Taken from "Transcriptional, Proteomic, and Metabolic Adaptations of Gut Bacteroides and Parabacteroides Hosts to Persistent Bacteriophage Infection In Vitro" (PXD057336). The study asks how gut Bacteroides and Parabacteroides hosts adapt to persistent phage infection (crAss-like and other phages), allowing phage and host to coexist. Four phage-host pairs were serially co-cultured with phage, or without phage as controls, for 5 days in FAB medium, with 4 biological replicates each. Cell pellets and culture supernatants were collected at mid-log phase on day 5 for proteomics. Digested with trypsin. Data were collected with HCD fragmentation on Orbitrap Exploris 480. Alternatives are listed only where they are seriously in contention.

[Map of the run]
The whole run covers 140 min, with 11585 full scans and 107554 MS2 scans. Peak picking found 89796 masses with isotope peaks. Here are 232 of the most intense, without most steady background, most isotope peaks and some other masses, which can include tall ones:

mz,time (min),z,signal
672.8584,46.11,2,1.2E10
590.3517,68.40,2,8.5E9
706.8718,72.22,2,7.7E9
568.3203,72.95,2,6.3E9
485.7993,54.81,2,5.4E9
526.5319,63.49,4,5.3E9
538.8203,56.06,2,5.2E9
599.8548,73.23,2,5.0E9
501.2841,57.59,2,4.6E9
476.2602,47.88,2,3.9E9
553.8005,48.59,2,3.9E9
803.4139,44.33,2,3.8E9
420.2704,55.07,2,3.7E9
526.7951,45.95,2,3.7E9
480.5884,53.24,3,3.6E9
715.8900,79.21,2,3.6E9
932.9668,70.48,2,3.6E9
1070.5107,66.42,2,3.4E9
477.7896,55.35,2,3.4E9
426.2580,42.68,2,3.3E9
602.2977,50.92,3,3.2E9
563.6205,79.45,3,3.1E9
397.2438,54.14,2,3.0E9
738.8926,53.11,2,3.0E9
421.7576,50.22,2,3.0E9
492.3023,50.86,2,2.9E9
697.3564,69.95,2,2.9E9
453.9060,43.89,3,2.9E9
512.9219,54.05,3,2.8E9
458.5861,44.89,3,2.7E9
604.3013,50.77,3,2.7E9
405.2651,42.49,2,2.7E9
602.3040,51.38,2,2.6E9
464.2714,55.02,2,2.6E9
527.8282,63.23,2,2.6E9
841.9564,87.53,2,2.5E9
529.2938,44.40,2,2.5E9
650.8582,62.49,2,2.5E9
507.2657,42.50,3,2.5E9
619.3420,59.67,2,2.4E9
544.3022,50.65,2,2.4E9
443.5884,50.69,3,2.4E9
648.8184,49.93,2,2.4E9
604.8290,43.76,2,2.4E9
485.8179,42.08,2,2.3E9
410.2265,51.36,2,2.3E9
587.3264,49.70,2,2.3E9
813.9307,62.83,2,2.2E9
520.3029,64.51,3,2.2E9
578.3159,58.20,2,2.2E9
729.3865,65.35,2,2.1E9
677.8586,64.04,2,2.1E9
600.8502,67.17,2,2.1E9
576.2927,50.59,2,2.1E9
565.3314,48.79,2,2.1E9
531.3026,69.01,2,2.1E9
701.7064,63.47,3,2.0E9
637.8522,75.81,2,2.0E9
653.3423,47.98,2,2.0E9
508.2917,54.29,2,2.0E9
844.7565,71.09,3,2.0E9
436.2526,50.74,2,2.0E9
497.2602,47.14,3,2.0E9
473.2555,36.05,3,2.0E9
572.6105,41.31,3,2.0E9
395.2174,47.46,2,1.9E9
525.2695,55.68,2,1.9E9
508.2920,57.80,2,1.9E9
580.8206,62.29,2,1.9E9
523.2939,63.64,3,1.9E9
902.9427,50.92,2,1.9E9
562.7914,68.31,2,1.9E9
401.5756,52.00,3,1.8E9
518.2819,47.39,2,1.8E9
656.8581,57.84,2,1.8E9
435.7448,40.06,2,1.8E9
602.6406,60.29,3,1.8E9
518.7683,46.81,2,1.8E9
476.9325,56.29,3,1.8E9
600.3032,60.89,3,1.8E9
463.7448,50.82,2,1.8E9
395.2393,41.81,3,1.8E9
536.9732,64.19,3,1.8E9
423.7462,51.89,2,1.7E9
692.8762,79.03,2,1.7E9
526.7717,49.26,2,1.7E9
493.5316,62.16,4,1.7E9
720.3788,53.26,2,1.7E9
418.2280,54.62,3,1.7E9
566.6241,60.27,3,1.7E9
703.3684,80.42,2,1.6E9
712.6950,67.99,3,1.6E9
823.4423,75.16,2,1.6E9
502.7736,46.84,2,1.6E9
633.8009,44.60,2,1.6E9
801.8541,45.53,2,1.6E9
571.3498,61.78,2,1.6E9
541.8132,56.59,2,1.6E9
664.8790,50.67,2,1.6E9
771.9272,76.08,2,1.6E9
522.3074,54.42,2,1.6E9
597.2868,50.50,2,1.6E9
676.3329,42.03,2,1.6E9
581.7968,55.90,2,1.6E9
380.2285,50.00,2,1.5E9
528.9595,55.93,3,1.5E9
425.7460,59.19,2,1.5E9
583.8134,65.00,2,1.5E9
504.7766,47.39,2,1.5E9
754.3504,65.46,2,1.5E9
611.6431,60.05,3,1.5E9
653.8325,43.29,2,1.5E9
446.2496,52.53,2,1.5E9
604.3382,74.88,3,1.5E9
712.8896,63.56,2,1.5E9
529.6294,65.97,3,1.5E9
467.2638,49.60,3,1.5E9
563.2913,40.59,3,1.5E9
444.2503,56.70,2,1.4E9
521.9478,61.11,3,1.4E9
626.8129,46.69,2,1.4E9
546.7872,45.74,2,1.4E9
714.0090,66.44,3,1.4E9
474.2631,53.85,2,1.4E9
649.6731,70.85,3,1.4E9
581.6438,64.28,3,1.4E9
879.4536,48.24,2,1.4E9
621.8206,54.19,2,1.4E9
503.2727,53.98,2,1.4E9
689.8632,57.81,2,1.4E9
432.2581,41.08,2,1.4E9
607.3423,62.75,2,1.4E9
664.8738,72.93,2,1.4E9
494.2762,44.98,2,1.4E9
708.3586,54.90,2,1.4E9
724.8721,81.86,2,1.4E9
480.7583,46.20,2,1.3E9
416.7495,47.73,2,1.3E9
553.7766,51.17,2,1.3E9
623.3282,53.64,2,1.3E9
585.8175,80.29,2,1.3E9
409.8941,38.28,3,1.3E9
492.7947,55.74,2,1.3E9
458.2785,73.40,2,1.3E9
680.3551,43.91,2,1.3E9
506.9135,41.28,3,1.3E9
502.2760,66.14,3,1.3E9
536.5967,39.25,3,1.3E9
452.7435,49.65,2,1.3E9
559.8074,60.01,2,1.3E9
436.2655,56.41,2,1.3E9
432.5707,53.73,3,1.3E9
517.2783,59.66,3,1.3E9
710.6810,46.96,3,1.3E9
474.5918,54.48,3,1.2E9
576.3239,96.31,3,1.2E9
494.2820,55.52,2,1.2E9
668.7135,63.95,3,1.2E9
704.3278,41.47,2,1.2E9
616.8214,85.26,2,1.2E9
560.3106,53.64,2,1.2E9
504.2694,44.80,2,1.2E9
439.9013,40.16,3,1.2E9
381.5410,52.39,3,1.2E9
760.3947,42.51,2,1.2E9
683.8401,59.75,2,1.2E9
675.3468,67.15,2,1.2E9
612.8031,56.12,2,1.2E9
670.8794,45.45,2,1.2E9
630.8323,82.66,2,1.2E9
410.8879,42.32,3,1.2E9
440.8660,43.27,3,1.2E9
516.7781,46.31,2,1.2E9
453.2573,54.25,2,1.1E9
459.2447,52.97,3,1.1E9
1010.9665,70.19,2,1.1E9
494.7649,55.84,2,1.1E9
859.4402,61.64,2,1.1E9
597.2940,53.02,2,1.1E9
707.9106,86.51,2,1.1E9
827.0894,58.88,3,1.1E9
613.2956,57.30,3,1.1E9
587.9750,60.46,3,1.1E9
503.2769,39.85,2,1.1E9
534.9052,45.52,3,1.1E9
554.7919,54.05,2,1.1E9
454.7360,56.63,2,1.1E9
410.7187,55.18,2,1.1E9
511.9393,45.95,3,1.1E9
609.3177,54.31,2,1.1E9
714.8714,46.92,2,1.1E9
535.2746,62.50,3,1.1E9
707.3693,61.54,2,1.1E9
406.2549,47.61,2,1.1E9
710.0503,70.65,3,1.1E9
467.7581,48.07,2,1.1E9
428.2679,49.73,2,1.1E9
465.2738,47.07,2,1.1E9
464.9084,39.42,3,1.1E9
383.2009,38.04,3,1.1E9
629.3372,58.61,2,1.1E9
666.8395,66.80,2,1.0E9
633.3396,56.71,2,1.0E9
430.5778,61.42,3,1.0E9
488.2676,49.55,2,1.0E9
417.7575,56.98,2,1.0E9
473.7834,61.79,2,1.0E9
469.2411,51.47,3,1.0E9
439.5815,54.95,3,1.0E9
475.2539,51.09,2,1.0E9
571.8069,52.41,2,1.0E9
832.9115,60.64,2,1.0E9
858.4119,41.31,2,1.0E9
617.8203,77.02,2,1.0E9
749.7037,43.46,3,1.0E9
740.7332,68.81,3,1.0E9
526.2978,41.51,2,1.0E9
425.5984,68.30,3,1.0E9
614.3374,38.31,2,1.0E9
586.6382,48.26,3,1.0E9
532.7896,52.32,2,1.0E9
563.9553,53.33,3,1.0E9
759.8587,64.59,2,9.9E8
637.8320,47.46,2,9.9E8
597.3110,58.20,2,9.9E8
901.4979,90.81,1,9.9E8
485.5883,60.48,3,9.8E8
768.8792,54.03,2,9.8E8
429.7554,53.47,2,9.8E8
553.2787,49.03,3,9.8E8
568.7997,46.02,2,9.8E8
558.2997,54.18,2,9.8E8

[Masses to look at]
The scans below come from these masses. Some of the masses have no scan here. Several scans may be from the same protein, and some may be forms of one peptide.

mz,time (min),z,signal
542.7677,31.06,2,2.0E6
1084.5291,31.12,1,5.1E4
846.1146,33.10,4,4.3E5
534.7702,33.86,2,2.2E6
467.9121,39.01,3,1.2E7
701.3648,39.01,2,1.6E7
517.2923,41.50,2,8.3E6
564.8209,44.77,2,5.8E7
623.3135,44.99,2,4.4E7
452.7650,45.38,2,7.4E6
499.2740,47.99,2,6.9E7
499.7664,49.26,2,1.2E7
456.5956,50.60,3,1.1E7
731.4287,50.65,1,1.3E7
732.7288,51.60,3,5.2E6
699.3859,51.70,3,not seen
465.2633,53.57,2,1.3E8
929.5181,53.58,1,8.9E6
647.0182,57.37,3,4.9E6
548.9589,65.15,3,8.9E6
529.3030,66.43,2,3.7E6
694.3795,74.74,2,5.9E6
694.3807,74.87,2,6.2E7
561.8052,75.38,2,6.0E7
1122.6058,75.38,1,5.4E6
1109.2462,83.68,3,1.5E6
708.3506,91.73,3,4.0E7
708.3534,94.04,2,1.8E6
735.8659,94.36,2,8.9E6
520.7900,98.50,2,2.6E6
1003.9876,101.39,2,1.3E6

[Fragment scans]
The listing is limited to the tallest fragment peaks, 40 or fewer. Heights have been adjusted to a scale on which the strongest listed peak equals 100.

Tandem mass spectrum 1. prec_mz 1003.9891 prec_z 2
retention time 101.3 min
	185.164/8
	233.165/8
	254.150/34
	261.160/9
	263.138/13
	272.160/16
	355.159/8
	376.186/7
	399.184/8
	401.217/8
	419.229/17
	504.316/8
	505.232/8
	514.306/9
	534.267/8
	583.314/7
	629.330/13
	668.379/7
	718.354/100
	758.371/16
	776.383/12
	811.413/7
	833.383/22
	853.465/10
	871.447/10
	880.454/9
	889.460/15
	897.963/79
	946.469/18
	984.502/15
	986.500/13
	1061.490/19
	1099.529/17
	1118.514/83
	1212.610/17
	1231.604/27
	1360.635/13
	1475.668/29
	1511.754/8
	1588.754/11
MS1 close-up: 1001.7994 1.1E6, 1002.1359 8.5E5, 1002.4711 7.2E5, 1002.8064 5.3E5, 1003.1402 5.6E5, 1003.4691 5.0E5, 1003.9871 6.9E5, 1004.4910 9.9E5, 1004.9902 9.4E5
First choice: GTIFLDEIGDLDPSC(+57.02)QVK
Probability correct: 99%
Source protein: Transcriptional regulatory protein ZraR (zraR_3, A0A6N2SY93, Bacteroides intestinalis)
Fragment assignments: [(534.267, "y4"), (718.354, "y6"), (833.383, "y7"), (946.469, "y8"), (1061.490, "y9"), (1118.514, "y10"), (1231.604, "y11"), (1360.635, "y12"), (1475.668, "y13"), (1588.754, "y14"), (272.160, "b3"), (419.229, "b4"), (776.383, "b7"), (889.460, "b8"), (254.150, "b3-H2O"), (401.217, "b4-H2O"), (514.306, "b5-H2O"), (629.330, "b6-H2O"), (758.371, "b7-H2O"), (871.447, "b8-H2O"), (233.165, "int(IF-CO)"), (261.160, "int(IF)"), (376.186, "int(FLD)"), (505.232, "int(FLDE)")]

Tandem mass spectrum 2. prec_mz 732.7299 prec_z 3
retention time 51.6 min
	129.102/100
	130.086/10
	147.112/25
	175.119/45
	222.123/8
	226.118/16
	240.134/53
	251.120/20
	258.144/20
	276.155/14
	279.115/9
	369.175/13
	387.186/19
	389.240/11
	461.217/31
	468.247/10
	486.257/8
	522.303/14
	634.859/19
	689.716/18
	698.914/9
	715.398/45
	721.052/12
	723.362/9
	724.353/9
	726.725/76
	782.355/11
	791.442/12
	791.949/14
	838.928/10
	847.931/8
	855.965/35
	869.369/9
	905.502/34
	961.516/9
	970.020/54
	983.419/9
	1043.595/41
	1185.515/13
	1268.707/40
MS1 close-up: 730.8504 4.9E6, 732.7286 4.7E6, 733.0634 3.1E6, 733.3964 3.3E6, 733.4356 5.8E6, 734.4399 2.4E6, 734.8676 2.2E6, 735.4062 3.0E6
First choice: EKEVENAKPQPTEITIIEK
Probability correct: 99%
Source protein: Protein BatD (EAJ06_12330, A0A415AG12, Bacteroides intestinalis)
Fragment assignments: [(147.112, "y1"), (276.155, "y2"), (389.240, "y3"), (1043.595, "y9"), (522.303, "y9^2"), (1268.707, "y11"), (634.859, "y11^2"), (791.442, "y14^2"), (855.965, "y15^2"), (905.502, "y16^2"), (970.020, "y17^2"), (689.716, "y18^3"), (258.144, "b2"), (387.186, "b3"), (486.257, "b4"), (847.931, "b15^2"), (129.102, "y1-H2O"), (130.086, "y1-NH3"), (961.516, "y17-NH3^2"), (240.134, "b2-H2O"), (369.175, "b3-H2O"), (468.247, "b4-H2O"), (838.928, "b15-H2O^2"), (726.725, "prec-H2O^3"), (226.118, "int(PQ)"), (791.949, "y14^2 M+1")]

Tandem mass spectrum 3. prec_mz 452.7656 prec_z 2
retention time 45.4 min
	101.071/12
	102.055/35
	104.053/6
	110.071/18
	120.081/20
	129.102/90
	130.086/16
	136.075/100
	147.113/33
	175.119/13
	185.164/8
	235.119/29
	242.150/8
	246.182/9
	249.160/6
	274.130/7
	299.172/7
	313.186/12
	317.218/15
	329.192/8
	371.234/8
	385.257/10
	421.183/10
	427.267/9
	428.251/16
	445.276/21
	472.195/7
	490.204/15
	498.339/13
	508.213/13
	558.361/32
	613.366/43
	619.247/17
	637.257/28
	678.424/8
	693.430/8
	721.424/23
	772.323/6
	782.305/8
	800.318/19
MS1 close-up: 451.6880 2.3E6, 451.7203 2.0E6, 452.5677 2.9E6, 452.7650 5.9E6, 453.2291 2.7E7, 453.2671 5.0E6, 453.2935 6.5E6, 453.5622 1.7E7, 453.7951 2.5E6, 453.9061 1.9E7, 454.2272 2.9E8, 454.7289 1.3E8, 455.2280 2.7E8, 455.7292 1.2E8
First choice: KYDLPIR
Probability correct: 95%
Source protein: Neuraminidase (HMPREF2531_05067, A0A139KNK2, Bacteroides intestinalis)
Fragment assignments: [(175.119, "y1"), (385.257, "y3"), (498.339, "y4"), (613.366, "y5"), (136.075, "immonium Y")]
Likely also present: HPGESEYLQAVK, 3+, precursor 453.23. Ions: y1 147.113, b2 235.119, y2 246.182, y3 317.218, b4 421.183, y4 445.276, b5 508.213, y5 558.361, b6 637.257, y6 721.424, b7 800.318

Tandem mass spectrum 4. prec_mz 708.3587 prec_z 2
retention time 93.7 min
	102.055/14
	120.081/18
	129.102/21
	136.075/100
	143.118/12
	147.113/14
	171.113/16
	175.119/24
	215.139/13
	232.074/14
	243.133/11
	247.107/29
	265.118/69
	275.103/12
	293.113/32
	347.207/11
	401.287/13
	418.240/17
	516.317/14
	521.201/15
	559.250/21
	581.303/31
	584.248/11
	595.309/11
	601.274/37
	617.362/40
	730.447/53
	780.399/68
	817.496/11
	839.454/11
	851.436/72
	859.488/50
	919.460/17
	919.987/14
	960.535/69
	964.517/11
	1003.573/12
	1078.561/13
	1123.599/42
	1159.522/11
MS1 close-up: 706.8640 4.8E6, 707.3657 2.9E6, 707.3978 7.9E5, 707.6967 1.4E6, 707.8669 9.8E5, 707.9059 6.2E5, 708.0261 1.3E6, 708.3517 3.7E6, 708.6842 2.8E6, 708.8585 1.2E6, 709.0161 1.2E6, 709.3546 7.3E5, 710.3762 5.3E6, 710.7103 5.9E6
First choice: EYYTELTDILR
Probability correct: 99%
Source protein: Protein BatD (EAJ06_12330, A0A415AG12, Bacteroides intestinalis)
Fragment assignments: [(175.119, "y1"), (401.287, "y3"), (516.317, "y4"), (617.362, "y5"), (730.447, "y6"), (859.488, "y7"), (960.535, "y8"), (1123.599, "y9"), (293.113, "b2"), (275.103, "b2-H2O"), (102.055, "a1"), (265.118, "a2"), (215.139, "int(LT)"), (243.133, "int(EL)"), (136.075, "immonium Y")]
Likely also present: AC(+57.02)GVNVPFAENLAAQYAATR, 3+, precursor 708.35. Ions: b2 232.074, y4 418.240, y5 581.303, b6 601.274, y7 780.399, y8 851.436, y9 964.517, y10 1078.561, b11 1159.522

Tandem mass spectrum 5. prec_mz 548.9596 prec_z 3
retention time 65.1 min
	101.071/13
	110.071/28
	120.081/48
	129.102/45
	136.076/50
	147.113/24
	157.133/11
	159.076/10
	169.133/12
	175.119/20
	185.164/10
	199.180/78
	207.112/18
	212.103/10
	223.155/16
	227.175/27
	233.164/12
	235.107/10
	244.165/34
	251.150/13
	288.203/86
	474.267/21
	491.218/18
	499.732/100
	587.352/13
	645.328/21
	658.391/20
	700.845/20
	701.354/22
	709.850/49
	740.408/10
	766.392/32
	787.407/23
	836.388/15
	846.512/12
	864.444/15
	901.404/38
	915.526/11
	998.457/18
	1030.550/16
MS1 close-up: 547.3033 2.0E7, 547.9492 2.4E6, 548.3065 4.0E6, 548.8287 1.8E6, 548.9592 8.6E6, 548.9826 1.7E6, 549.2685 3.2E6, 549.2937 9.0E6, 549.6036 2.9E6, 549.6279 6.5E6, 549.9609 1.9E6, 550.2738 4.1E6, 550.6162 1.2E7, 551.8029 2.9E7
First choice: LLEMQDKEAIADLR
Probability correct: 99%
Source protein: Protein BatD (EAJ06_12330, A0A415AG12, Bacteroides intestinalis)
Fragment assignments: [(175.119, "y1"), (288.203, "y2"), (474.267, "y4"), (587.352, "y5"), (658.391, "y6"), (915.526, "y8"), (1030.550, "y9"), (645.328, "y11^2"), (709.850, "y12^2"), (766.392, "y13^2"), (227.175, "b2"), (700.845, "y12-H2O^2"), (199.180, "a2"), (101.071, "immonium Q")]

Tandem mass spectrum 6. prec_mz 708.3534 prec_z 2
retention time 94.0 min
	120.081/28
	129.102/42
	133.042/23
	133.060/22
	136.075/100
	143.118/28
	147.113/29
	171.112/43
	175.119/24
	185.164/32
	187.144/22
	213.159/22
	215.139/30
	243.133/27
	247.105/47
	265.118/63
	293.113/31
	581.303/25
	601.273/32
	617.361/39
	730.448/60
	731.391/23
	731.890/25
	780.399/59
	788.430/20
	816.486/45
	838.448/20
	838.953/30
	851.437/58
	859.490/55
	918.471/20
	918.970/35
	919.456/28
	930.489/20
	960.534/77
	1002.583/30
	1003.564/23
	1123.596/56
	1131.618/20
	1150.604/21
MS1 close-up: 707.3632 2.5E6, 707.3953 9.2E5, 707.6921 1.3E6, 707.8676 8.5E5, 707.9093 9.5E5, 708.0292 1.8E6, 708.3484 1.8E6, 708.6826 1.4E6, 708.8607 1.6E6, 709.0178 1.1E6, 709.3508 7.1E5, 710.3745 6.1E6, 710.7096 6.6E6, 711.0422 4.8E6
The same precursor as scan 4 and at about the same time. Recurring here: that scan's b2, y1, y5, y6, y7, y8 and y9.
First choice: EYYTELTDILR
Probability correct: 99%
Source protein: Protein BatD (EAJ06_12330, A0A415AG12, Bacteroides intestinalis)
Fragment assignments: [(175.119, "y1"), (617.361, "y5"), (730.448, "y6"), (859.490, "y7"), (960.534, "y8"), (1123.596, "y9"), (293.113, "b2"), (265.118, "a2"), (136.075, "immonium Y")]

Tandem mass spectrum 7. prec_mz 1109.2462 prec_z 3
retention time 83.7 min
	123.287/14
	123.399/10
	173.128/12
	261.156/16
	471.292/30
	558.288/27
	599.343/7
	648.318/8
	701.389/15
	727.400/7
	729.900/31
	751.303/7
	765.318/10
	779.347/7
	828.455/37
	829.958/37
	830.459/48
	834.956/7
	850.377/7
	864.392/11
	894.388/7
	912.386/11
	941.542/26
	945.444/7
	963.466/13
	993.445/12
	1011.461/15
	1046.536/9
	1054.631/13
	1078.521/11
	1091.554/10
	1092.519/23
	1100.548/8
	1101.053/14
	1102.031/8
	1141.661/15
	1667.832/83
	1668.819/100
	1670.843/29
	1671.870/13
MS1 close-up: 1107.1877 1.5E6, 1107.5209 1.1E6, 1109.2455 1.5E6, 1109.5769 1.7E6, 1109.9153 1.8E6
First choice: none found

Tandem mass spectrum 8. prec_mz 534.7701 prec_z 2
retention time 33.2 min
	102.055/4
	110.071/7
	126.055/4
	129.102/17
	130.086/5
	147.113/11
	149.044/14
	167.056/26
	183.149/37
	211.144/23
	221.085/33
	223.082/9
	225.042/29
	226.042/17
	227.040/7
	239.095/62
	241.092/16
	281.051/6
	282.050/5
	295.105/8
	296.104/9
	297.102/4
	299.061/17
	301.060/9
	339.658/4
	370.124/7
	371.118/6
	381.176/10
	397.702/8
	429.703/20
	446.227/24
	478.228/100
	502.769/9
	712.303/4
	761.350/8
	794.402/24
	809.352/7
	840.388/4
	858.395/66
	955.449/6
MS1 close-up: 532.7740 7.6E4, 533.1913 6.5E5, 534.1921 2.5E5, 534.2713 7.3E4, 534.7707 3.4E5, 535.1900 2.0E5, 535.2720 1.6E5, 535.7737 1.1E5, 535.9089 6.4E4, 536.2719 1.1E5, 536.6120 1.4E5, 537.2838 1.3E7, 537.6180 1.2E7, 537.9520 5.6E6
First choice: LPPHQM(+15.99)AMK
Probability correct: 55%
Lower-ranked matches: LPPHQMAM(+15.99)K, probability 40%
These differ only in where the modification sits.
Source protein: Protein BatD (EAJ06_12330, A0A415AG12, Bacteroides intestinalis)
Fragment assignments (first sequence): [(147.113, "y1"), (761.350, "y6"), (381.176, "y6^2"), (858.395, "y7"), (429.703, "y7^2"), (955.449, "y8"), (478.228, "y8^2"), (211.144, "b2"), (129.102, "y1-H2O"), (130.086, "y1-NH3"), (794.402, "y7-CH4SO"), (397.702, "y7-CH4SO^2"), (446.227, "y8-CH4SO^2"), (183.149, "a2"), (502.769, "prec-CH4SO^2"), (110.071, "immonium H")]

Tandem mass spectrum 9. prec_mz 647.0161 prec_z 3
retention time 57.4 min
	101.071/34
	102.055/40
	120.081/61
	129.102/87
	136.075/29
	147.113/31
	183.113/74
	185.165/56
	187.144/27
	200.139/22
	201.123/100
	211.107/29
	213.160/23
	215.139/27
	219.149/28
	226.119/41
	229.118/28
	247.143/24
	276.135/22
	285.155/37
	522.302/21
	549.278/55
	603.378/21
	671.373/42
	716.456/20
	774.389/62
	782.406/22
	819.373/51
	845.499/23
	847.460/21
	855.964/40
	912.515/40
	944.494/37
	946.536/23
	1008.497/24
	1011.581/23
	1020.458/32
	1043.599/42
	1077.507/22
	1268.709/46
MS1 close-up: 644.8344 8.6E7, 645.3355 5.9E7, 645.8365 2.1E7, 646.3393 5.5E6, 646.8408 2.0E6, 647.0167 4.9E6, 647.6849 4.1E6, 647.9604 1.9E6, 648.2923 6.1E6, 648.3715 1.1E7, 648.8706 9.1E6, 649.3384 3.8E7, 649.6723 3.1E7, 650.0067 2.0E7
Relative to scan 2, this peptide measures about 257.14 Da lighter. Shared peaks include that scan's y1, y9, y9^2, y11 and y15^2. Shifted by that mass: scan 2's b4 to 229.118 (b2 here).
First choice: EVENAKPQPTEITIIEK
Probability correct: 99%
Source protein: Protein BatD (EAJ06_12330, A0A415AG12, Bacteroides intestinalis)
Fragment assignments: [(147.113, "y1"), (603.378, "y5"), (716.456, "y6"), (845.499, "y7"), (946.536, "y8"), (1043.599, "y9"), (522.302, "y9^2"), (1268.709, "y11"), (855.964, "y15^2"), (229.118, "b2"), (129.102, "y1-H2O"), (847.460, "y15-NH3^2"), (211.107, "b2-H2O"), (102.055, "a1"), (201.123, "a2"), (101.071, "immonium Q")]

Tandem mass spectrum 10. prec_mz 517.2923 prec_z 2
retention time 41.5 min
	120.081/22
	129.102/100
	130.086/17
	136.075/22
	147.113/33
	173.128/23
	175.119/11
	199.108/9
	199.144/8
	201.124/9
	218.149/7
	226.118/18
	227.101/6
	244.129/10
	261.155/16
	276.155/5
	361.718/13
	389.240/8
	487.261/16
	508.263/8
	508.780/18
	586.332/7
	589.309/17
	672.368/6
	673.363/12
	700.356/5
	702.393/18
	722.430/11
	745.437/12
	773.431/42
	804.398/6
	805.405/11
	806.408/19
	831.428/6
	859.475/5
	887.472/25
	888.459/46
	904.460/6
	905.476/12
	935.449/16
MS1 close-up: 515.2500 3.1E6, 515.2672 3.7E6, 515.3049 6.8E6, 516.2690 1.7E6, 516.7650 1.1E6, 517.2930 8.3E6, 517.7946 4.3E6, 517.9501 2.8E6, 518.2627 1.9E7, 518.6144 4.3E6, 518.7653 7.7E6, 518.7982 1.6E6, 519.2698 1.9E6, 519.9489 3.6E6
First choice: VGRFELANK
Probability correct: 99%
Source protein: Transcriptional regulatory protein ZraR (zraR_3, A0A6N2SY93, Bacteroides intestinalis)
Fragment assignments: [(147.113, "y1"), (261.155, "y2"), (589.309, "b5"), (702.393, "b6"), (773.431, "b7"), (887.472, "b8"), (130.086, "y1-NH3"), (244.129, "y2-NH3"), (859.475, "y7-H2O"), (129.102, "a2"), (745.437, "a7"), (508.780, "prec-NH3^2"), (120.081, "immonium F")]
Likely also present: FGGTSVGSAPR, 2+, precursor 518.26. Ions: y1 175.119, y5 487.261, y6 586.332, y7 673.363, y9 831.428

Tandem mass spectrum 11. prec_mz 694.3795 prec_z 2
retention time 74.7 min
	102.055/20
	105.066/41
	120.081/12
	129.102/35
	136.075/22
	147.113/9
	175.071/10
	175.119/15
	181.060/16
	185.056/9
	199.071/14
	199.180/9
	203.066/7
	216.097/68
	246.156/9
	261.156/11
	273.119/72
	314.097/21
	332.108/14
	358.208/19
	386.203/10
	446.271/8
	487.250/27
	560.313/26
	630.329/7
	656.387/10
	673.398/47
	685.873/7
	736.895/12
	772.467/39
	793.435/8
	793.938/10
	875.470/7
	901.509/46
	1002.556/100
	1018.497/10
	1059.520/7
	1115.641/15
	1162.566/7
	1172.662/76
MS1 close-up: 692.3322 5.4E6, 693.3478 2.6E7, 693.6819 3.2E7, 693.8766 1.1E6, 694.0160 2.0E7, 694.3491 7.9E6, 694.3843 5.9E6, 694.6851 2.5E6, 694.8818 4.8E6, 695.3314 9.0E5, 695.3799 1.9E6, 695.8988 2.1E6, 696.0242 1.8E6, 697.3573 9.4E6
First choice: SQGLTEVLNTVAR
Probability correct: 99%
Source protein: Transcriptional regulatory protein ZraR (zraR_3, A0A6N2SY93, Bacteroides intestinalis)
Fragment assignments: [(175.119, "y1"), (246.156, "y2"), (446.271, "y4"), (560.313, "y5"), (673.398, "y6"), (772.467, "y7"), (901.509, "y8"), (1002.556, "y9"), (1115.641, "y10"), (1172.662, "y11"), (216.097, "b2"), (273.119, "b3"), (386.203, "b4"), (487.250, "b5"), (199.071, "b2-NH3"), (358.208, "a4"), (685.873, "prec-NH3^2"), (102.055, "immonium E")]

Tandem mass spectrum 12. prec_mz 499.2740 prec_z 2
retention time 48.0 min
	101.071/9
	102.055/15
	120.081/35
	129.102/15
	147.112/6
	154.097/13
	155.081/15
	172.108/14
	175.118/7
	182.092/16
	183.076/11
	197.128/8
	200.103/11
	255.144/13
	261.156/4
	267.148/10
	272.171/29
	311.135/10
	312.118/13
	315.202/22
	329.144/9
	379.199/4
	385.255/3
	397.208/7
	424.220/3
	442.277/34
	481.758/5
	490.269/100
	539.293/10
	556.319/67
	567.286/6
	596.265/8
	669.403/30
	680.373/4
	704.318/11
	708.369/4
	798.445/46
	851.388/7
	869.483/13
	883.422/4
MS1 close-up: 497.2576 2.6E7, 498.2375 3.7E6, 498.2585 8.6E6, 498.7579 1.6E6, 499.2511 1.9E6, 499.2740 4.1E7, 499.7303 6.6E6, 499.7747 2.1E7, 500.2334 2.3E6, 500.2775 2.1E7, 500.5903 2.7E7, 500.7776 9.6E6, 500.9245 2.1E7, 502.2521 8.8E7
First choice: QAEINGLPR
Probability correct: 50%
Lower-ranked matches: QAELNGLPR, probability 50%
I/L variants: identical fragment masses.
Source protein: Transcriptional regulatory protein ZraR (zraR_3, A0A6N2SY93, Bacteroides intestinalis)
Fragment assignments (first sequence): [(175.118, "y1"), (272.171, "y2"), (385.255, "y3"), (442.277, "y4"), (556.319, "y5"), (669.403, "y6"), (798.445, "y7"), (869.483, "y8"), (200.103, "b2"), (329.144, "b3"), (255.144, "y2-NH3"), (539.293, "y5-NH3"), (182.092, "b2-H2O"), (183.076, "b2-NH3"), (311.135, "b3-H2O"), (312.118, "b3-NH3"), (424.220, "b4-H2O"), (596.265, "b6-NH3"), (708.369, "b7-H2O"), (101.071, "a1"), (172.108, "a2"), (490.269, "prec-H2O^2"), (102.055, "immonium E")]

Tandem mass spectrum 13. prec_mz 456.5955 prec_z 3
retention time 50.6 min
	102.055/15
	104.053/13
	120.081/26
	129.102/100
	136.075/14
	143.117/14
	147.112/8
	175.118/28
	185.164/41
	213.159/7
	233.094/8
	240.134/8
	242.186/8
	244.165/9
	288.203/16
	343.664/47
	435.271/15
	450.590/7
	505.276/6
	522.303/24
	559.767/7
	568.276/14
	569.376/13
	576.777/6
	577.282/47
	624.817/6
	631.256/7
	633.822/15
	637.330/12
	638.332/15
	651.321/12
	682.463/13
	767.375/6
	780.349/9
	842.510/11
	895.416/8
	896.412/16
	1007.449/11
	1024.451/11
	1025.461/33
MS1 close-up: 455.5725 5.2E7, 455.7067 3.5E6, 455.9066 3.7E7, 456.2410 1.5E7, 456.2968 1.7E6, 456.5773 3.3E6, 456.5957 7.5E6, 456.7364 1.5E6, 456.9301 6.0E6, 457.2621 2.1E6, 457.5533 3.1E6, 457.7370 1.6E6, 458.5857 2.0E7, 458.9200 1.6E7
First choice: ERREDIPLLAR
Probability correct: 90%
Source protein: Transcriptional regulatory protein ZraR (zraR_3, A0A6N2SY93, Bacteroides intestinalis)
Fragment assignments: [(175.118, "y1"), (569.376, "y5"), (682.463, "y6"), (343.664, "b5^2"), (505.276, "b8^2"), (102.055, "a1"), (450.590, "prec-H2O^3")]
Likely also present: VIKEEEDSFLR, 3+, precursor 455.57. Ions: b2 213.159, y2 288.203, y3 435.271, y4 522.303, y5 637.330, y7 895.416, y8 1024.451

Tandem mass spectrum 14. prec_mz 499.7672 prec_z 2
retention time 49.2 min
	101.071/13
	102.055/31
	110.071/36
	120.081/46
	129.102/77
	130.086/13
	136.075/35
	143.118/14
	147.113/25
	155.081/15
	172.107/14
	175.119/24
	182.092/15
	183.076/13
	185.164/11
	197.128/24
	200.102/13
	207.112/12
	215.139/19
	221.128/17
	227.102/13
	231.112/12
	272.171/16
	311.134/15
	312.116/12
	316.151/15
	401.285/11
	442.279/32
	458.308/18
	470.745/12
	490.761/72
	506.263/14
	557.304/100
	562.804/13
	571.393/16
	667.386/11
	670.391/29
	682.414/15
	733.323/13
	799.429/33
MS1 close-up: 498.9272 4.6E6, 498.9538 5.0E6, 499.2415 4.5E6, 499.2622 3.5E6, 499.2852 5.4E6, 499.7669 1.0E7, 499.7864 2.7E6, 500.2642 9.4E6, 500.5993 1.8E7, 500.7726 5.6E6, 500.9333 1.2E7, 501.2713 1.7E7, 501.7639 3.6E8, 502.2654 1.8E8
First choice: QAEIN(+0.98)GLPR
Probability correct: 50%
Lower-ranked matches: QAELN(+0.98)GLPR, probability 50%
I/L variants: identical fragment masses.
Source protein: Transcriptional regulatory protein ZraR (zraR_3, A0A6N2SY93, Bacteroides intestinalis)
Fragment assignments (first sequence): [(175.119, "y1"), (272.171, "y2"), (442.279, "y4"), (557.304, "y5"), (670.391, "y6"), (799.429, "y7"), (200.102, "b2"), (182.092, "b2-H2O"), (183.076, "b2-NH3"), (311.134, "b3-H2O"), (312.116, "b3-NH3"), (101.071, "a1"), (172.107, "a2"), (490.761, "prec-H2O^2"), (102.055, "immonium E")]

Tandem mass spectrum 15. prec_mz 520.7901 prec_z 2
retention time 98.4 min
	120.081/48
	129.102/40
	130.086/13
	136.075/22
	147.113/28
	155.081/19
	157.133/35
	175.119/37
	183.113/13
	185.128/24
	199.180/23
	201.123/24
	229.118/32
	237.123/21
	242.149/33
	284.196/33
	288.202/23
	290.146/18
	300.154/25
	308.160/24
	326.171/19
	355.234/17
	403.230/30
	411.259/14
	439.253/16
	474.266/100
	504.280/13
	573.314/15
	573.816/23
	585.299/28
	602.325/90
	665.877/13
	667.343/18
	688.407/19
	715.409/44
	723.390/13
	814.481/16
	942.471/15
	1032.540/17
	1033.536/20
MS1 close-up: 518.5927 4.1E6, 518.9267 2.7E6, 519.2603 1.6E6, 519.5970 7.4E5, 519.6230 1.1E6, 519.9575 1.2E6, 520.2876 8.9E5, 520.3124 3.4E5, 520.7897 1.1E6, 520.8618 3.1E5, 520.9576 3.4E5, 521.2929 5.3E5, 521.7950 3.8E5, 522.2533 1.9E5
First choice: (-17.03)-QTILQALDR
Probability correct: 99%
Source protein: Transcriptional regulatory protein ZraR (zraR_3, A0A6N2SY93, Bacteroides intestinalis)
Fragment assignments: [(175.119, "y1"), (290.146, "y2"), (403.230, "y3"), (474.266, "y4"), (602.325, "y5"), (715.409, "y6"), (326.171, "b3"), (439.253, "b4"), (585.299, "y5-NH3"), (308.160, "b3-H2O"), (411.259, "a4"), (300.154, "int(ALD)"), (355.234, "int(ILQ)")]

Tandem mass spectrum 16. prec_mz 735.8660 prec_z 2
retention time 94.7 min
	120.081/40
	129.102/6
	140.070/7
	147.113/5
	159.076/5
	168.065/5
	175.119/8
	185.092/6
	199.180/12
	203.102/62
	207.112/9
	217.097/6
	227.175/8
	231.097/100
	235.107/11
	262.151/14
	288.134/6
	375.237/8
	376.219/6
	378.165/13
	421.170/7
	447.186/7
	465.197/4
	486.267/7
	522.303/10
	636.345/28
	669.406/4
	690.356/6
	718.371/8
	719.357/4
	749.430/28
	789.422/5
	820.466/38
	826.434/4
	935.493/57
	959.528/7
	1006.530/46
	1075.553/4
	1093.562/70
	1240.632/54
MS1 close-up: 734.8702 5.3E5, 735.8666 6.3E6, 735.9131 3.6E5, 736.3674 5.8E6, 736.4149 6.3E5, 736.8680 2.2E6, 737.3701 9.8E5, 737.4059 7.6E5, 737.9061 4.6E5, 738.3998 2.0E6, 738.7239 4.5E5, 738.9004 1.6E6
First choice: TEFSADALNFLSR
Probability correct: 99%
Source protein: Transcriptional regulatory protein ZraR (zraR_3, A0A6N2SY93, Bacteroides intestinalis)
Fragment assignments: [(175.119, "y1"), (262.151, "y2"), (375.237, "y3"), (522.303, "y4"), (636.345, "y5"), (749.430, "y6"), (820.466, "y7"), (935.493, "y8"), (1006.530, "y9"), (1093.562, "y10"), (1240.632, "y11"), (231.097, "b2"), (378.165, "b3"), (465.197, "b4"), (1075.553, "y10-H2O"), (447.186, "b4-H2O"), (203.102, "a2"), (159.076, "int(SA)"), (207.112, "int(FS-CO)"), (217.097, "int(FS-H2O)"), (235.107, "int(FS)"), (421.170, "int(FSAD)"), (120.081, "immonium F")]

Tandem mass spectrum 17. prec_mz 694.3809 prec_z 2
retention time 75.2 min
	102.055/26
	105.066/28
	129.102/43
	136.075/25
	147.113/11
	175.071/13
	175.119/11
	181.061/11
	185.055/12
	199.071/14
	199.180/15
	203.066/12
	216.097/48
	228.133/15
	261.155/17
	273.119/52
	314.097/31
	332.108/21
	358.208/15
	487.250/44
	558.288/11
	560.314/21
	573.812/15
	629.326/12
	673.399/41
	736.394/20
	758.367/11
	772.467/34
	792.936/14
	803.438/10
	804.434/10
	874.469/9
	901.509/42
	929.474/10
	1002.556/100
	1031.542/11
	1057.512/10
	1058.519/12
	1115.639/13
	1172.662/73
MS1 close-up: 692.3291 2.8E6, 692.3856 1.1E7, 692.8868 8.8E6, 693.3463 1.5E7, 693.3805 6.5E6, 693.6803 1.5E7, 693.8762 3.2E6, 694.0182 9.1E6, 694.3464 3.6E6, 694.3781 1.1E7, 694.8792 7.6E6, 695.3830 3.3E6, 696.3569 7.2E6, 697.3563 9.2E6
The same precursor as scan 11 and at about the same time. Recurring here: scan 11's y1, y5, y6, y7, y8, y9, y10 and y11.
First choice: SQGLTEVLNTVAR
Probability correct: 99%
Source protein: Transcriptional regulatory protein ZraR (zraR_3, A0A6N2SY93, Bacteroides intestinalis)
Fragment assignments: [(175.119, "y1"), (560.314, "y5"), (673.399, "y6"), (772.467, "y7"), (901.509, "y8"), (1002.556, "y9"), (1115.639, "y10"), (1172.662, "y11"), (216.097, "b2"), (273.119, "b3"), (487.250, "b5"), (199.071, "b2-NH3"), (228.133, "int(LN)"), (102.055, "immonium E")]
Likely also present: DSEYLATLKEGIEAAPENK, 3+, precursor 693.34. Ions: y1 147.113, b2 203.066, y2 261.155, b3 332.108, y5 558.288, y6 629.326, y7 758.367, y10 1057.512

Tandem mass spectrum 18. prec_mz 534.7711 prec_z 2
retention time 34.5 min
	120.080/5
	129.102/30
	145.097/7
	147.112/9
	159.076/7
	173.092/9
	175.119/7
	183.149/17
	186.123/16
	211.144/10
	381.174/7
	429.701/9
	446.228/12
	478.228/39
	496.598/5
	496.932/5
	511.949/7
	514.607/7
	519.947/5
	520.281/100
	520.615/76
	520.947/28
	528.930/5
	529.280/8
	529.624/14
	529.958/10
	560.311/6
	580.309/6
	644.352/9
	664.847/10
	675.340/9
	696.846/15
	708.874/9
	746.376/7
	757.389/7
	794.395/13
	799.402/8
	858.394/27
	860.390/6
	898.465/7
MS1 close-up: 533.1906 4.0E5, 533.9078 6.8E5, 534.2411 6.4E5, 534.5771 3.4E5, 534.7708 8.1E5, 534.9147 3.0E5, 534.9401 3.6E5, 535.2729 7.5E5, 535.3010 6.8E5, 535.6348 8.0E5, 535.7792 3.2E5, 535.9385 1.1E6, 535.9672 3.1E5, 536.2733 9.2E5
First choice: LPPHQMAM(+15.99)K
Probability correct: 55%
Lower-ranked matches: LPPHQM(+15.99)AMK, probability 40%
These differ only in where the modification sits.
Source protein: Protein BatD (EAJ06_12330, A0A415AG12, Bacteroides intestinalis)
Fragment assignments (first sequence): [(147.112, "y1"), (381.174, "y6^2"), (858.394, "y7"), (429.701, "y7^2"), (478.228, "y8^2"), (211.144, "b2"), (129.102, "y1-H2O"), (794.395, "y7-CH4SO"), (446.228, "y8-CH4SO^2"), (183.149, "a2")]

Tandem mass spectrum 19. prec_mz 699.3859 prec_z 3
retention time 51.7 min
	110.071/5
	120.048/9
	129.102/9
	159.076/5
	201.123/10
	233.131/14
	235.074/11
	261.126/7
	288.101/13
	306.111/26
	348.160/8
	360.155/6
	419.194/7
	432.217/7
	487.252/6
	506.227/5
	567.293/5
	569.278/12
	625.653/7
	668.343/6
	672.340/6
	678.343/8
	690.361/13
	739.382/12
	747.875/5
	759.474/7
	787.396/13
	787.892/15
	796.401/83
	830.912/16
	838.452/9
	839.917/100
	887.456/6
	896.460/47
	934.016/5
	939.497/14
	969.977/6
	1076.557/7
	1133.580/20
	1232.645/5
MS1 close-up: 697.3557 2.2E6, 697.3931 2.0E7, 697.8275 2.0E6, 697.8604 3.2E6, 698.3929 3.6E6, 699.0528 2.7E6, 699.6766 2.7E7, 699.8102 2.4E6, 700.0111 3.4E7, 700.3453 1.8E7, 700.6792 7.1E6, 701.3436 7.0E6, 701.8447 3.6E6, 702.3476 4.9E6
First choice: EVENAKPQPTEITIIEKR picked at isotope +1
Probability correct: 45%
Source protein: Protein BatD (EAJ06_12330, A0A415AG12, Bacteroides intestinalis), if the peptide is right
Fragment assignments: [(759.474, "y6"), (934.016, "y16^2"), (896.460, "b8"), (1076.557, "b10-H2O"), (201.123, "a2")]

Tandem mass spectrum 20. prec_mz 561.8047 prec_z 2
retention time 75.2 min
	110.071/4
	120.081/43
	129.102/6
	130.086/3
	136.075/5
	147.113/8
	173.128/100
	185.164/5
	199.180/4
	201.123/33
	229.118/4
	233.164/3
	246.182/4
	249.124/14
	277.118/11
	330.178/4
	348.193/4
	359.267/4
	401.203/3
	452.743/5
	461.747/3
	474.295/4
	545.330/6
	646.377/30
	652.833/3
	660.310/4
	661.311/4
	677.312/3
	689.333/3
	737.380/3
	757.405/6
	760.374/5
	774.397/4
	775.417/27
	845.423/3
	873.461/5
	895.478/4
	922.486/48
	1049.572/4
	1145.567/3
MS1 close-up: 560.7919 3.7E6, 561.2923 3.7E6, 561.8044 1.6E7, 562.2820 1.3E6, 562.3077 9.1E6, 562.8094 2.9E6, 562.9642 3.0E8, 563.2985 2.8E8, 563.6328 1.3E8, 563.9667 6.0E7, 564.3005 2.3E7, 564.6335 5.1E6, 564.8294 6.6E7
First choice: SLFETADLVK
Probability correct: 99%
Source protein: Protein BatD (EAJ06_12330, A0A415AG12, Bacteroides intestinalis)
Fragment assignments: [(147.113, "y1"), (246.182, "y2"), (359.267, "y3"), (474.295, "y4"), (545.330, "y5"), (646.377, "y6"), (775.417, "y7"), (922.486, "y8"), (461.747, "y8^2"), (201.123, "b2"), (348.193, "b3"), (129.102, "y1-H2O"), (130.086, "y1-NH3"), (757.405, "y7-H2O"), (452.743, "y8-H2O^2"), (330.178, "b3-H2O"), (173.128, "a2"), (229.118, "int(DL)"), (249.124, "int(FE-CO)"), (277.118, "int(FE)"), (401.203, "int(TADL)"), (120.081, "immonium F")]

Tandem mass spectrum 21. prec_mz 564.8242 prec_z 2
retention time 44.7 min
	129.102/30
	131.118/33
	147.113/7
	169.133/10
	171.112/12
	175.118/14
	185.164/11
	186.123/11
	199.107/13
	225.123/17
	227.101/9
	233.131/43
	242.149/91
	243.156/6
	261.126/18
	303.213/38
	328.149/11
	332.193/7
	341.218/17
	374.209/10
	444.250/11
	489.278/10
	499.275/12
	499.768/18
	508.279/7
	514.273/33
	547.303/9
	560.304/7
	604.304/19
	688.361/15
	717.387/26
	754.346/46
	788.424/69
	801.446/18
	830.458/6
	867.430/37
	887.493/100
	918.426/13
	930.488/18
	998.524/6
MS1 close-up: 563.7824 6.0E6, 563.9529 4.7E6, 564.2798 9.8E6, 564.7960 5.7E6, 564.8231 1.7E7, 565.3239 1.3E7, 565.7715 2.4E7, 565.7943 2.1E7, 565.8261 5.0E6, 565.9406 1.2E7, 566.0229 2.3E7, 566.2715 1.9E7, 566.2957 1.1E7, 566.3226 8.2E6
First choice: LQVALDADKR
Probability correct: 99%
Source protein: Protein BatD (EAJ06_12330, A0A415AG12, Bacteroides intestinalis)
Fragment assignments: [(175.118, "y1"), (303.213, "y2"), (489.278, "y4"), (604.304, "y5"), (717.387, "y6"), (788.424, "y7"), (887.493, "y8"), (444.250, "y8^2"), (508.279, "y9^2"), (242.149, "b2"), (341.218, "b3"), (998.524, "y9-NH3"), (499.275, "y9-H2O^2"), (499.768, "y9-NH3^2"), (225.123, "b2-NH3"), (171.112, "int(VA)")]

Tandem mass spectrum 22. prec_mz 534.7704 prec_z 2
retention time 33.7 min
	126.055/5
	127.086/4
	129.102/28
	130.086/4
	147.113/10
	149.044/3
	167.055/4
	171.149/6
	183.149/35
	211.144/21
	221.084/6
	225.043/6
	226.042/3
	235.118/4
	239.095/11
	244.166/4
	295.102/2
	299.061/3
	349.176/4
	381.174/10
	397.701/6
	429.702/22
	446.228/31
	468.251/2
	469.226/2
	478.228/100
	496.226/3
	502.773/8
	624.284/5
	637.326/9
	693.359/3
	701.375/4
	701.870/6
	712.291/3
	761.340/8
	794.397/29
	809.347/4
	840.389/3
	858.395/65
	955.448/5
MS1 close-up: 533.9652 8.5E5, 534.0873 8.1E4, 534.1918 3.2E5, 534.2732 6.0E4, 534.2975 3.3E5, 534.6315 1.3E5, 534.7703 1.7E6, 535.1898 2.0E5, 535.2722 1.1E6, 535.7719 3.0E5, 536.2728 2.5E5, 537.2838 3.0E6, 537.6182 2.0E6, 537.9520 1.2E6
First choice: LPPHQM(+15.99)AMK
Probability correct: 60%
Lower-ranked matches: LPPHQMAM(+15.99)K, probability 35%
These differ only in where the modification sits.
Source protein: Protein BatD (EAJ06_12330, A0A415AG12, Bacteroides intestinalis)
Fragment assignments (first sequence): [(147.113, "y1"), (496.226, "y4"), (624.284, "y5"), (761.340, "y6"), (381.174, "y6^2"), (858.395, "y7"), (429.702, "y7^2"), (955.448, "y8"), (478.228, "y8^2"), (211.144, "b2"), (129.102, "y1-H2O"), (130.086, "y1-NH3"), (349.176, "y6-CH4SO^2"), (794.397, "y7-CH4SO"), (397.701, "y7-CH4SO^2"), (446.228, "y8-CH4SO^2"), (183.149, "a2"), (502.773, "prec-CH4SO^2"), (235.118, "int(PH)"), (712.291, "int(PHQM(+15.99)AM)")]

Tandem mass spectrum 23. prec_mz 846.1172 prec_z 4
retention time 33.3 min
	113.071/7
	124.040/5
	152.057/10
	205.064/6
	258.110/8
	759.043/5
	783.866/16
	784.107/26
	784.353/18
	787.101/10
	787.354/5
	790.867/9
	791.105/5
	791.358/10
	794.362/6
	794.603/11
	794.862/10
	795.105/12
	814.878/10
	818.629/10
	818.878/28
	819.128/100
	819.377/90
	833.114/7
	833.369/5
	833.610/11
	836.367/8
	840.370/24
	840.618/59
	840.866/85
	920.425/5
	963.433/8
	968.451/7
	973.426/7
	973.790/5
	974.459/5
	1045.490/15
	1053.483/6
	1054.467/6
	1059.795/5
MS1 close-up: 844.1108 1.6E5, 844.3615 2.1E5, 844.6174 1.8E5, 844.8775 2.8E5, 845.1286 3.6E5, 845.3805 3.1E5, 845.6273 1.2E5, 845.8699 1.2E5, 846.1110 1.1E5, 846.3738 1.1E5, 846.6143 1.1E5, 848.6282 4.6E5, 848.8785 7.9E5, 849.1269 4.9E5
First choice: none found

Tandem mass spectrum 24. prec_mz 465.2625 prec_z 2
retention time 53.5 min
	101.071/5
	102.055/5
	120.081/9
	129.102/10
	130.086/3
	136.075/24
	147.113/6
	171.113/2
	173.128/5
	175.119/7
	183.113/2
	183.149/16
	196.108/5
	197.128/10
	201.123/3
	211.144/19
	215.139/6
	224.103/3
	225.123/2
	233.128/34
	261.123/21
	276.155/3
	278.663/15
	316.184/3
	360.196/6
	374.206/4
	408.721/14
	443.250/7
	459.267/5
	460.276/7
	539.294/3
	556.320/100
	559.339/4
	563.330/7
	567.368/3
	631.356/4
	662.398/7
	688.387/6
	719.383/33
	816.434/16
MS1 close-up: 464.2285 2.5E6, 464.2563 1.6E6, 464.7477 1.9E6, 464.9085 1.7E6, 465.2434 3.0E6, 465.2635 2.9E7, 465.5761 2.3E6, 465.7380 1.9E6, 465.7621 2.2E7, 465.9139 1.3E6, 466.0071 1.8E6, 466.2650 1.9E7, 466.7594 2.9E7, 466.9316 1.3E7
First choice: LPYPGNIR
Probability correct: 99%
Source protein: Transcriptional regulatory protein ZraR (zraR_3, A0A6N2SY93, Bacteroides intestinalis)
Fragment assignments: [(175.119, "y1"), (459.267, "y4"), (556.320, "y5"), (278.663, "y5^2"), (719.383, "y6"), (360.196, "y6^2"), (816.434, "y7"), (408.721, "y7^2"), (211.144, "b2"), (374.206, "b3"), (539.294, "y5-NH3"), (183.149, "a2"), (233.128, "int(PY-CO)"), (261.123, "int(PY)"), (136.075, "immonium Y")]

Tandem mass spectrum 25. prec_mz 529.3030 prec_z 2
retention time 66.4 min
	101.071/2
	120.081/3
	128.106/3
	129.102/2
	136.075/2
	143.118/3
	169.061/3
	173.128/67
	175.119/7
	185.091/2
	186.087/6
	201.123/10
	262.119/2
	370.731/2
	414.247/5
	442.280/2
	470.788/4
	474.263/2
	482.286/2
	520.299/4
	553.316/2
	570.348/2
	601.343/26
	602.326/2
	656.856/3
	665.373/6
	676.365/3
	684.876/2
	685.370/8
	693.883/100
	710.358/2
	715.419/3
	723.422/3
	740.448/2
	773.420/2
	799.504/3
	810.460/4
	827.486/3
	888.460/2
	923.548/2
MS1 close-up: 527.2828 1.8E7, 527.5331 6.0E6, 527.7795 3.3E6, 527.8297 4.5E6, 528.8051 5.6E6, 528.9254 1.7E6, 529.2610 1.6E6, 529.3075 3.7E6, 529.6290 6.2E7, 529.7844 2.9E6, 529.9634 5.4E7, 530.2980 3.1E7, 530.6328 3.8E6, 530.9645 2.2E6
Relative to scan 15, the neutral mass is about 17.03 Da heavier. Shared peaks include scan 15's y1, y4, y5 and y6.
First choice: QTILQALDR
Probability correct: 90%
Source protein: Transcriptional regulatory protein ZraR (zraR_3, A0A6N2SY93, Bacteroides intestinalis)
Fragment assignments: [(175.119, "y1"), (474.263, "y4"), (602.326, "y5"), (715.419, "y6"), (101.071, "a1"), (520.299, "prec-H2O^2")]

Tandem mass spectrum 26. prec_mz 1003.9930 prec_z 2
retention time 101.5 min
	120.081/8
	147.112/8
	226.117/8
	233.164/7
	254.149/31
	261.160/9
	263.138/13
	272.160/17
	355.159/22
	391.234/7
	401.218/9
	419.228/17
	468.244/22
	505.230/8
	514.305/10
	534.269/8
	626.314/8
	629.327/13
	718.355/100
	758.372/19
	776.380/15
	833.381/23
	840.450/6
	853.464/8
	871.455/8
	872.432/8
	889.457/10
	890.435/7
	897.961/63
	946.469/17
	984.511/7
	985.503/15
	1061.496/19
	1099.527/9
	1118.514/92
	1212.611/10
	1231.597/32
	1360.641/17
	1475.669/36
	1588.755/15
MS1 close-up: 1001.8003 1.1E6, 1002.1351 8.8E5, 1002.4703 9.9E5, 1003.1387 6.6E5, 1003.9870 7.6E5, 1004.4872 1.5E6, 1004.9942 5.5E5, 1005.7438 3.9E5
Same precursor as scan 1 and at about the same time. Shared peaks include scan 1's y6, y7, y8, y10, y11, y12, y13 and y14.
First choice: GTIFLDEIGDLDPSC(+57.02)QVK
Probability correct: 99%
Source protein: Transcriptional regulatory protein ZraR (zraR_3, A0A6N2SY93, Bacteroides intestinalis)
Fragment assignments: [(147.112, "y1"), (534.269, "y4"), (718.355, "y6"), (833.381, "y7"), (946.469, "y8"), (1118.514, "y10"), (1231.597, "y11"), (1360.641, "y12"), (1475.669, "y13"), (1588.755, "y14"), (272.160, "b3"), (419.228, "b4"), (776.380, "b7"), (889.457, "b8"), (254.149, "b3-H2O"), (401.218, "b4-H2O"), (514.305, "b5-H2O"), (629.327, "b6-H2O"), (758.372, "b7-H2O"), (871.455, "b8-H2O"), (391.234, "a4"), (233.164, "int(IF-CO)"), (261.160, "int(IF)"), (505.230, "int(FLDE)"), (120.081, "immonium F")]

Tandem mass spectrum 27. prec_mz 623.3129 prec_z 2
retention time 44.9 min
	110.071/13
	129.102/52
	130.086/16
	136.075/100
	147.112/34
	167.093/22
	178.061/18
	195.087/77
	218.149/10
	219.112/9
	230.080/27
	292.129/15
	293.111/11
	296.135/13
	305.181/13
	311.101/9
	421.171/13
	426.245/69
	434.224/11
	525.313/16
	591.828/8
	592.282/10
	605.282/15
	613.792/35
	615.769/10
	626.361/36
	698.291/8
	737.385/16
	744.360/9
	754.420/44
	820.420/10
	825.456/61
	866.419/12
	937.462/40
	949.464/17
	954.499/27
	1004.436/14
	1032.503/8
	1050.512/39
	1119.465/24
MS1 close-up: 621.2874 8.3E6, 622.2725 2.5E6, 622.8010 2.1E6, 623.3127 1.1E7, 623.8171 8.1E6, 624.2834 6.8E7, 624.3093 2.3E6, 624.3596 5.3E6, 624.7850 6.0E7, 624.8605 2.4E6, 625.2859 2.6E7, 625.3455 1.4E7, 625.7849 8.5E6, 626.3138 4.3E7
First choice: AGYEAQTVPGPR
Probability correct: 99%
Source protein: Transcriptional regulatory protein ZraR (zraR_3, A0A6N2SY93, Bacteroides intestinalis)
Fragment assignments: [(426.245, "y4"), (525.313, "y5"), (626.361, "y6"), (754.420, "y7"), (825.456, "y8"), (954.499, "y9"), (292.129, "b3"), (421.171, "b4"), (737.385, "y7-NH3"), (293.111, "int(YE)"), (136.075, "immonium Y")]

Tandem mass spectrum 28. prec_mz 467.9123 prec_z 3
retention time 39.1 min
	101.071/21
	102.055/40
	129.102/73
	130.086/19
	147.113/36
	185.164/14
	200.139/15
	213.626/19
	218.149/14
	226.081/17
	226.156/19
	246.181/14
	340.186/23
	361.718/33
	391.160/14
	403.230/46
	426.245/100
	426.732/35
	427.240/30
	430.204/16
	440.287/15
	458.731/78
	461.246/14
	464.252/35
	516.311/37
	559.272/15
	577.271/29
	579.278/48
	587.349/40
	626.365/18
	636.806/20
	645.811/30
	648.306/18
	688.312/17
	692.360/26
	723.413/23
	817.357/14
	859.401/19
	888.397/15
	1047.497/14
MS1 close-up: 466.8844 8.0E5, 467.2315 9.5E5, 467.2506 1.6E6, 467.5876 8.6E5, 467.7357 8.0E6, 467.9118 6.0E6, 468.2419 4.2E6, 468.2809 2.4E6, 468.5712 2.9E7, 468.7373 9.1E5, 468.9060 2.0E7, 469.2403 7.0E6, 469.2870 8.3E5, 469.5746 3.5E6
Compared with scan 27, the neutral mass is about 156.10 Da heavier. Shared peaks include that scan's y4 and y6. Moved by the same mass: that scan's b4 to 577.271 (b5 here).
First choice: RAGYEAQTVPGPR
Probability correct: 90%
Source protein: Transcriptional regulatory protein ZraR (zraR_3, A0A6N2SY93, Bacteroides intestinalis)
Fragment assignments: [(426.245, "y4"), (213.626, "y4^2"), (626.365, "y6"), (577.271, "b5"), (648.306, "b6"), (579.278, "y11-NH3^2"), (859.401, "b8-H2O"), (430.204, "b8-H2O^2"), (101.071, "immonium Q"), (102.055, "immonium E")]
Likely also present: LDKSDEEAINAAK, 3+, precursor 468.57. Ions: y1 147.113, y2 218.149, y4 403.230, y5 516.311, b5 559.272, y6 587.349, b6 688.312, b7 817.357, b8 888.397, y10 1047.497

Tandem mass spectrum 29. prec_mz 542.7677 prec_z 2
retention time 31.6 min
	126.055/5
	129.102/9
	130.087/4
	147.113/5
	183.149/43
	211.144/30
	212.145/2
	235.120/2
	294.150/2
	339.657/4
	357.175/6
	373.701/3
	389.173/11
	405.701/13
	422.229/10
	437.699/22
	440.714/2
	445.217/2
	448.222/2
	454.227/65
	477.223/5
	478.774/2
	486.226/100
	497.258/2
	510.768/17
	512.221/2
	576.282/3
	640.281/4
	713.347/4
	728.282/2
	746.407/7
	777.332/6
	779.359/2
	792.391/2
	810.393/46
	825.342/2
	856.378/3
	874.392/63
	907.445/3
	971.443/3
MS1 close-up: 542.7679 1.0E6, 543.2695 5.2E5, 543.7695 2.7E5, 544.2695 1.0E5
First choice: LPPHQM(+15.99)AM(+15.99)K
Probability correct: 99%
Source protein: Protein BatD (EAJ06_12330, A0A415AG12, Bacteroides intestinalis)
Fragment assignments: [(147.113, "y1"), (294.150, "y2"), (512.221, "y4"), (640.281, "y5"), (777.332, "y6"), (389.173, "y6^2"), (874.392, "y7"), (437.699, "y7^2"), (971.443, "y8"), (486.226, "y8^2"), (211.144, "b2"), (129.102, "y1-H2O"), (130.087, "y1-NH3"), (448.222, "y4-CH4SO"), (576.282, "y5-CH4SO"), (357.175, "y6-CH4SO^2"), (810.393, "y7-CH4SO"), (405.701, "y7-CH4SO^2"), (907.445, "y8-CH4SO"), (454.227, "y8-CH4SO^2"), (183.149, "a2"), (510.768, "prec-CH4SO^2"), (235.120, "int(PH)"), (728.282, "int(PHQM(+15.99)AM(+15.99))")]

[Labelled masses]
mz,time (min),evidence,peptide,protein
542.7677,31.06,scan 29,LPPHQM(+15.99)AM(+15.99)K,Protein BatD (A0A415AG12)
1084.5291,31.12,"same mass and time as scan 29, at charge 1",LPPHQM(+15.99)AM(+15.99)K,Protein BatD (A0A415AG12)
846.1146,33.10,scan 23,unknown,-
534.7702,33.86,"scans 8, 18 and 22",LPPHQM(+15.99)AMK (site uncertain),Protein BatD (A0A415AG12)
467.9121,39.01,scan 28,RAGYEAQTVPGPR,Transcriptional regulatory protein ZraR (A0A6N2SY93)
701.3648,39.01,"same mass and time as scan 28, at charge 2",RAGYEAQTVPGPR,Transcriptional regulatory protein ZraR (A0A6N2SY93)
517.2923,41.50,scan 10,VGRFELANK,Transcriptional regulatory protein ZraR (A0A6N2SY93)
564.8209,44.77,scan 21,LQVALDADKR,Protein BatD (A0A415AG12)
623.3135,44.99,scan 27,AGYEAQTVPGPR,Transcriptional regulatory protein ZraR (A0A6N2SY93)
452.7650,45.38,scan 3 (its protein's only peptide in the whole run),KYDLPIR,Neuraminidase (A0A139KNK2) (rests on one peptide)
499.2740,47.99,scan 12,QAEINGLPR (I or L uncertain),Transcriptional regulatory protein ZraR (A0A6N2SY93)
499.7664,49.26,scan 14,QAEIN(+0.98)GLPR (I or L uncertain),Transcriptional regulatory protein ZraR (A0A6N2SY93)
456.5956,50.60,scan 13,ERREDIPLLAR,Transcriptional regulatory protein ZraR (A0A6N2SY93)
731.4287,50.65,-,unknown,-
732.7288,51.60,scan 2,EKEVENAKPQPTEITIIEK,Protein BatD (A0A415AG12)
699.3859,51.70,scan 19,EVENAKPQPTEITIIEKR picked at isotope +1 (only a guess),"Protein BatD (A0A415AG12), if the peptide is right"
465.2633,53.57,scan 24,LPYPGNIR,Transcriptional regulatory protein ZraR (A0A6N2SY93)
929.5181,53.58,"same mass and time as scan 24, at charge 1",LPYPGNIR,Transcriptional regulatory protein ZraR (A0A6N2SY93)
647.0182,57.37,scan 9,EVENAKPQPTEITIIEK,Protein BatD (A0A415AG12)
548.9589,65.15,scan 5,LLEMQDKEAIADLR,Protein BatD (A0A415AG12)
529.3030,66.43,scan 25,QTILQALDR,Transcriptional regulatory protein ZraR (A0A6N2SY93)
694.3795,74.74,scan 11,SQGLTEVLNTVAR,Transcriptional regulatory protein ZraR (A0A6N2SY93)
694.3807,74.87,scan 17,SQGLTEVLNTVAR,Transcriptional regulatory protein ZraR (A0A6N2SY93)
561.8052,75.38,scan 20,SLFETADLVK,Protein BatD (A0A415AG12)
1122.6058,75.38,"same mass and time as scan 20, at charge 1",SLFETADLVK,Protein BatD (A0A415AG12)
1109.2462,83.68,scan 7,unknown,-
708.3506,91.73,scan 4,EYYTELTDILR,Protein BatD (A0A415AG12)
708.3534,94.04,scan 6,EYYTELTDILR,Protein BatD (A0A415AG12)
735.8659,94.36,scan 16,TEFSADALNFLSR,Transcriptional regulatory protein ZraR (A0A6N2SY93)
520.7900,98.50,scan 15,(-17.03)-QTILQALDR,Transcriptional regulatory protein ZraR (A0A6N2SY93)
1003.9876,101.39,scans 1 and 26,GTIFLDEIGDLDPSC(+57.02)QVK,Transcriptional regulatory protein ZraR (A0A6N2SY93)

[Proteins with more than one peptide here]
- Scans 1, 10, 11, 12, 13, 14, 15, 16, 17, 24, 25, 26, 27 and 28: 10 peptides of Transcriptional regulatory protein ZraR (zraR_3, A0A6N2SY93, Bacteroides intestinalis). These scans cover residues 21-33, 146-158, 227-253, 315-325, 331-360 and 413-421 of its 454 residues.
- Scans 2, 4, 5, 6, 8, 9, 18, 20, 21, 22 and 29: 7 peptides of Protein BatD (EAJ06_12330, A0A415AG12, Bacteroides intestinalis). These scans cover residues 44-53, 196-204, 222-232, 255-278 and 305-323 of its 359 residues. Scan 19 may belong here too.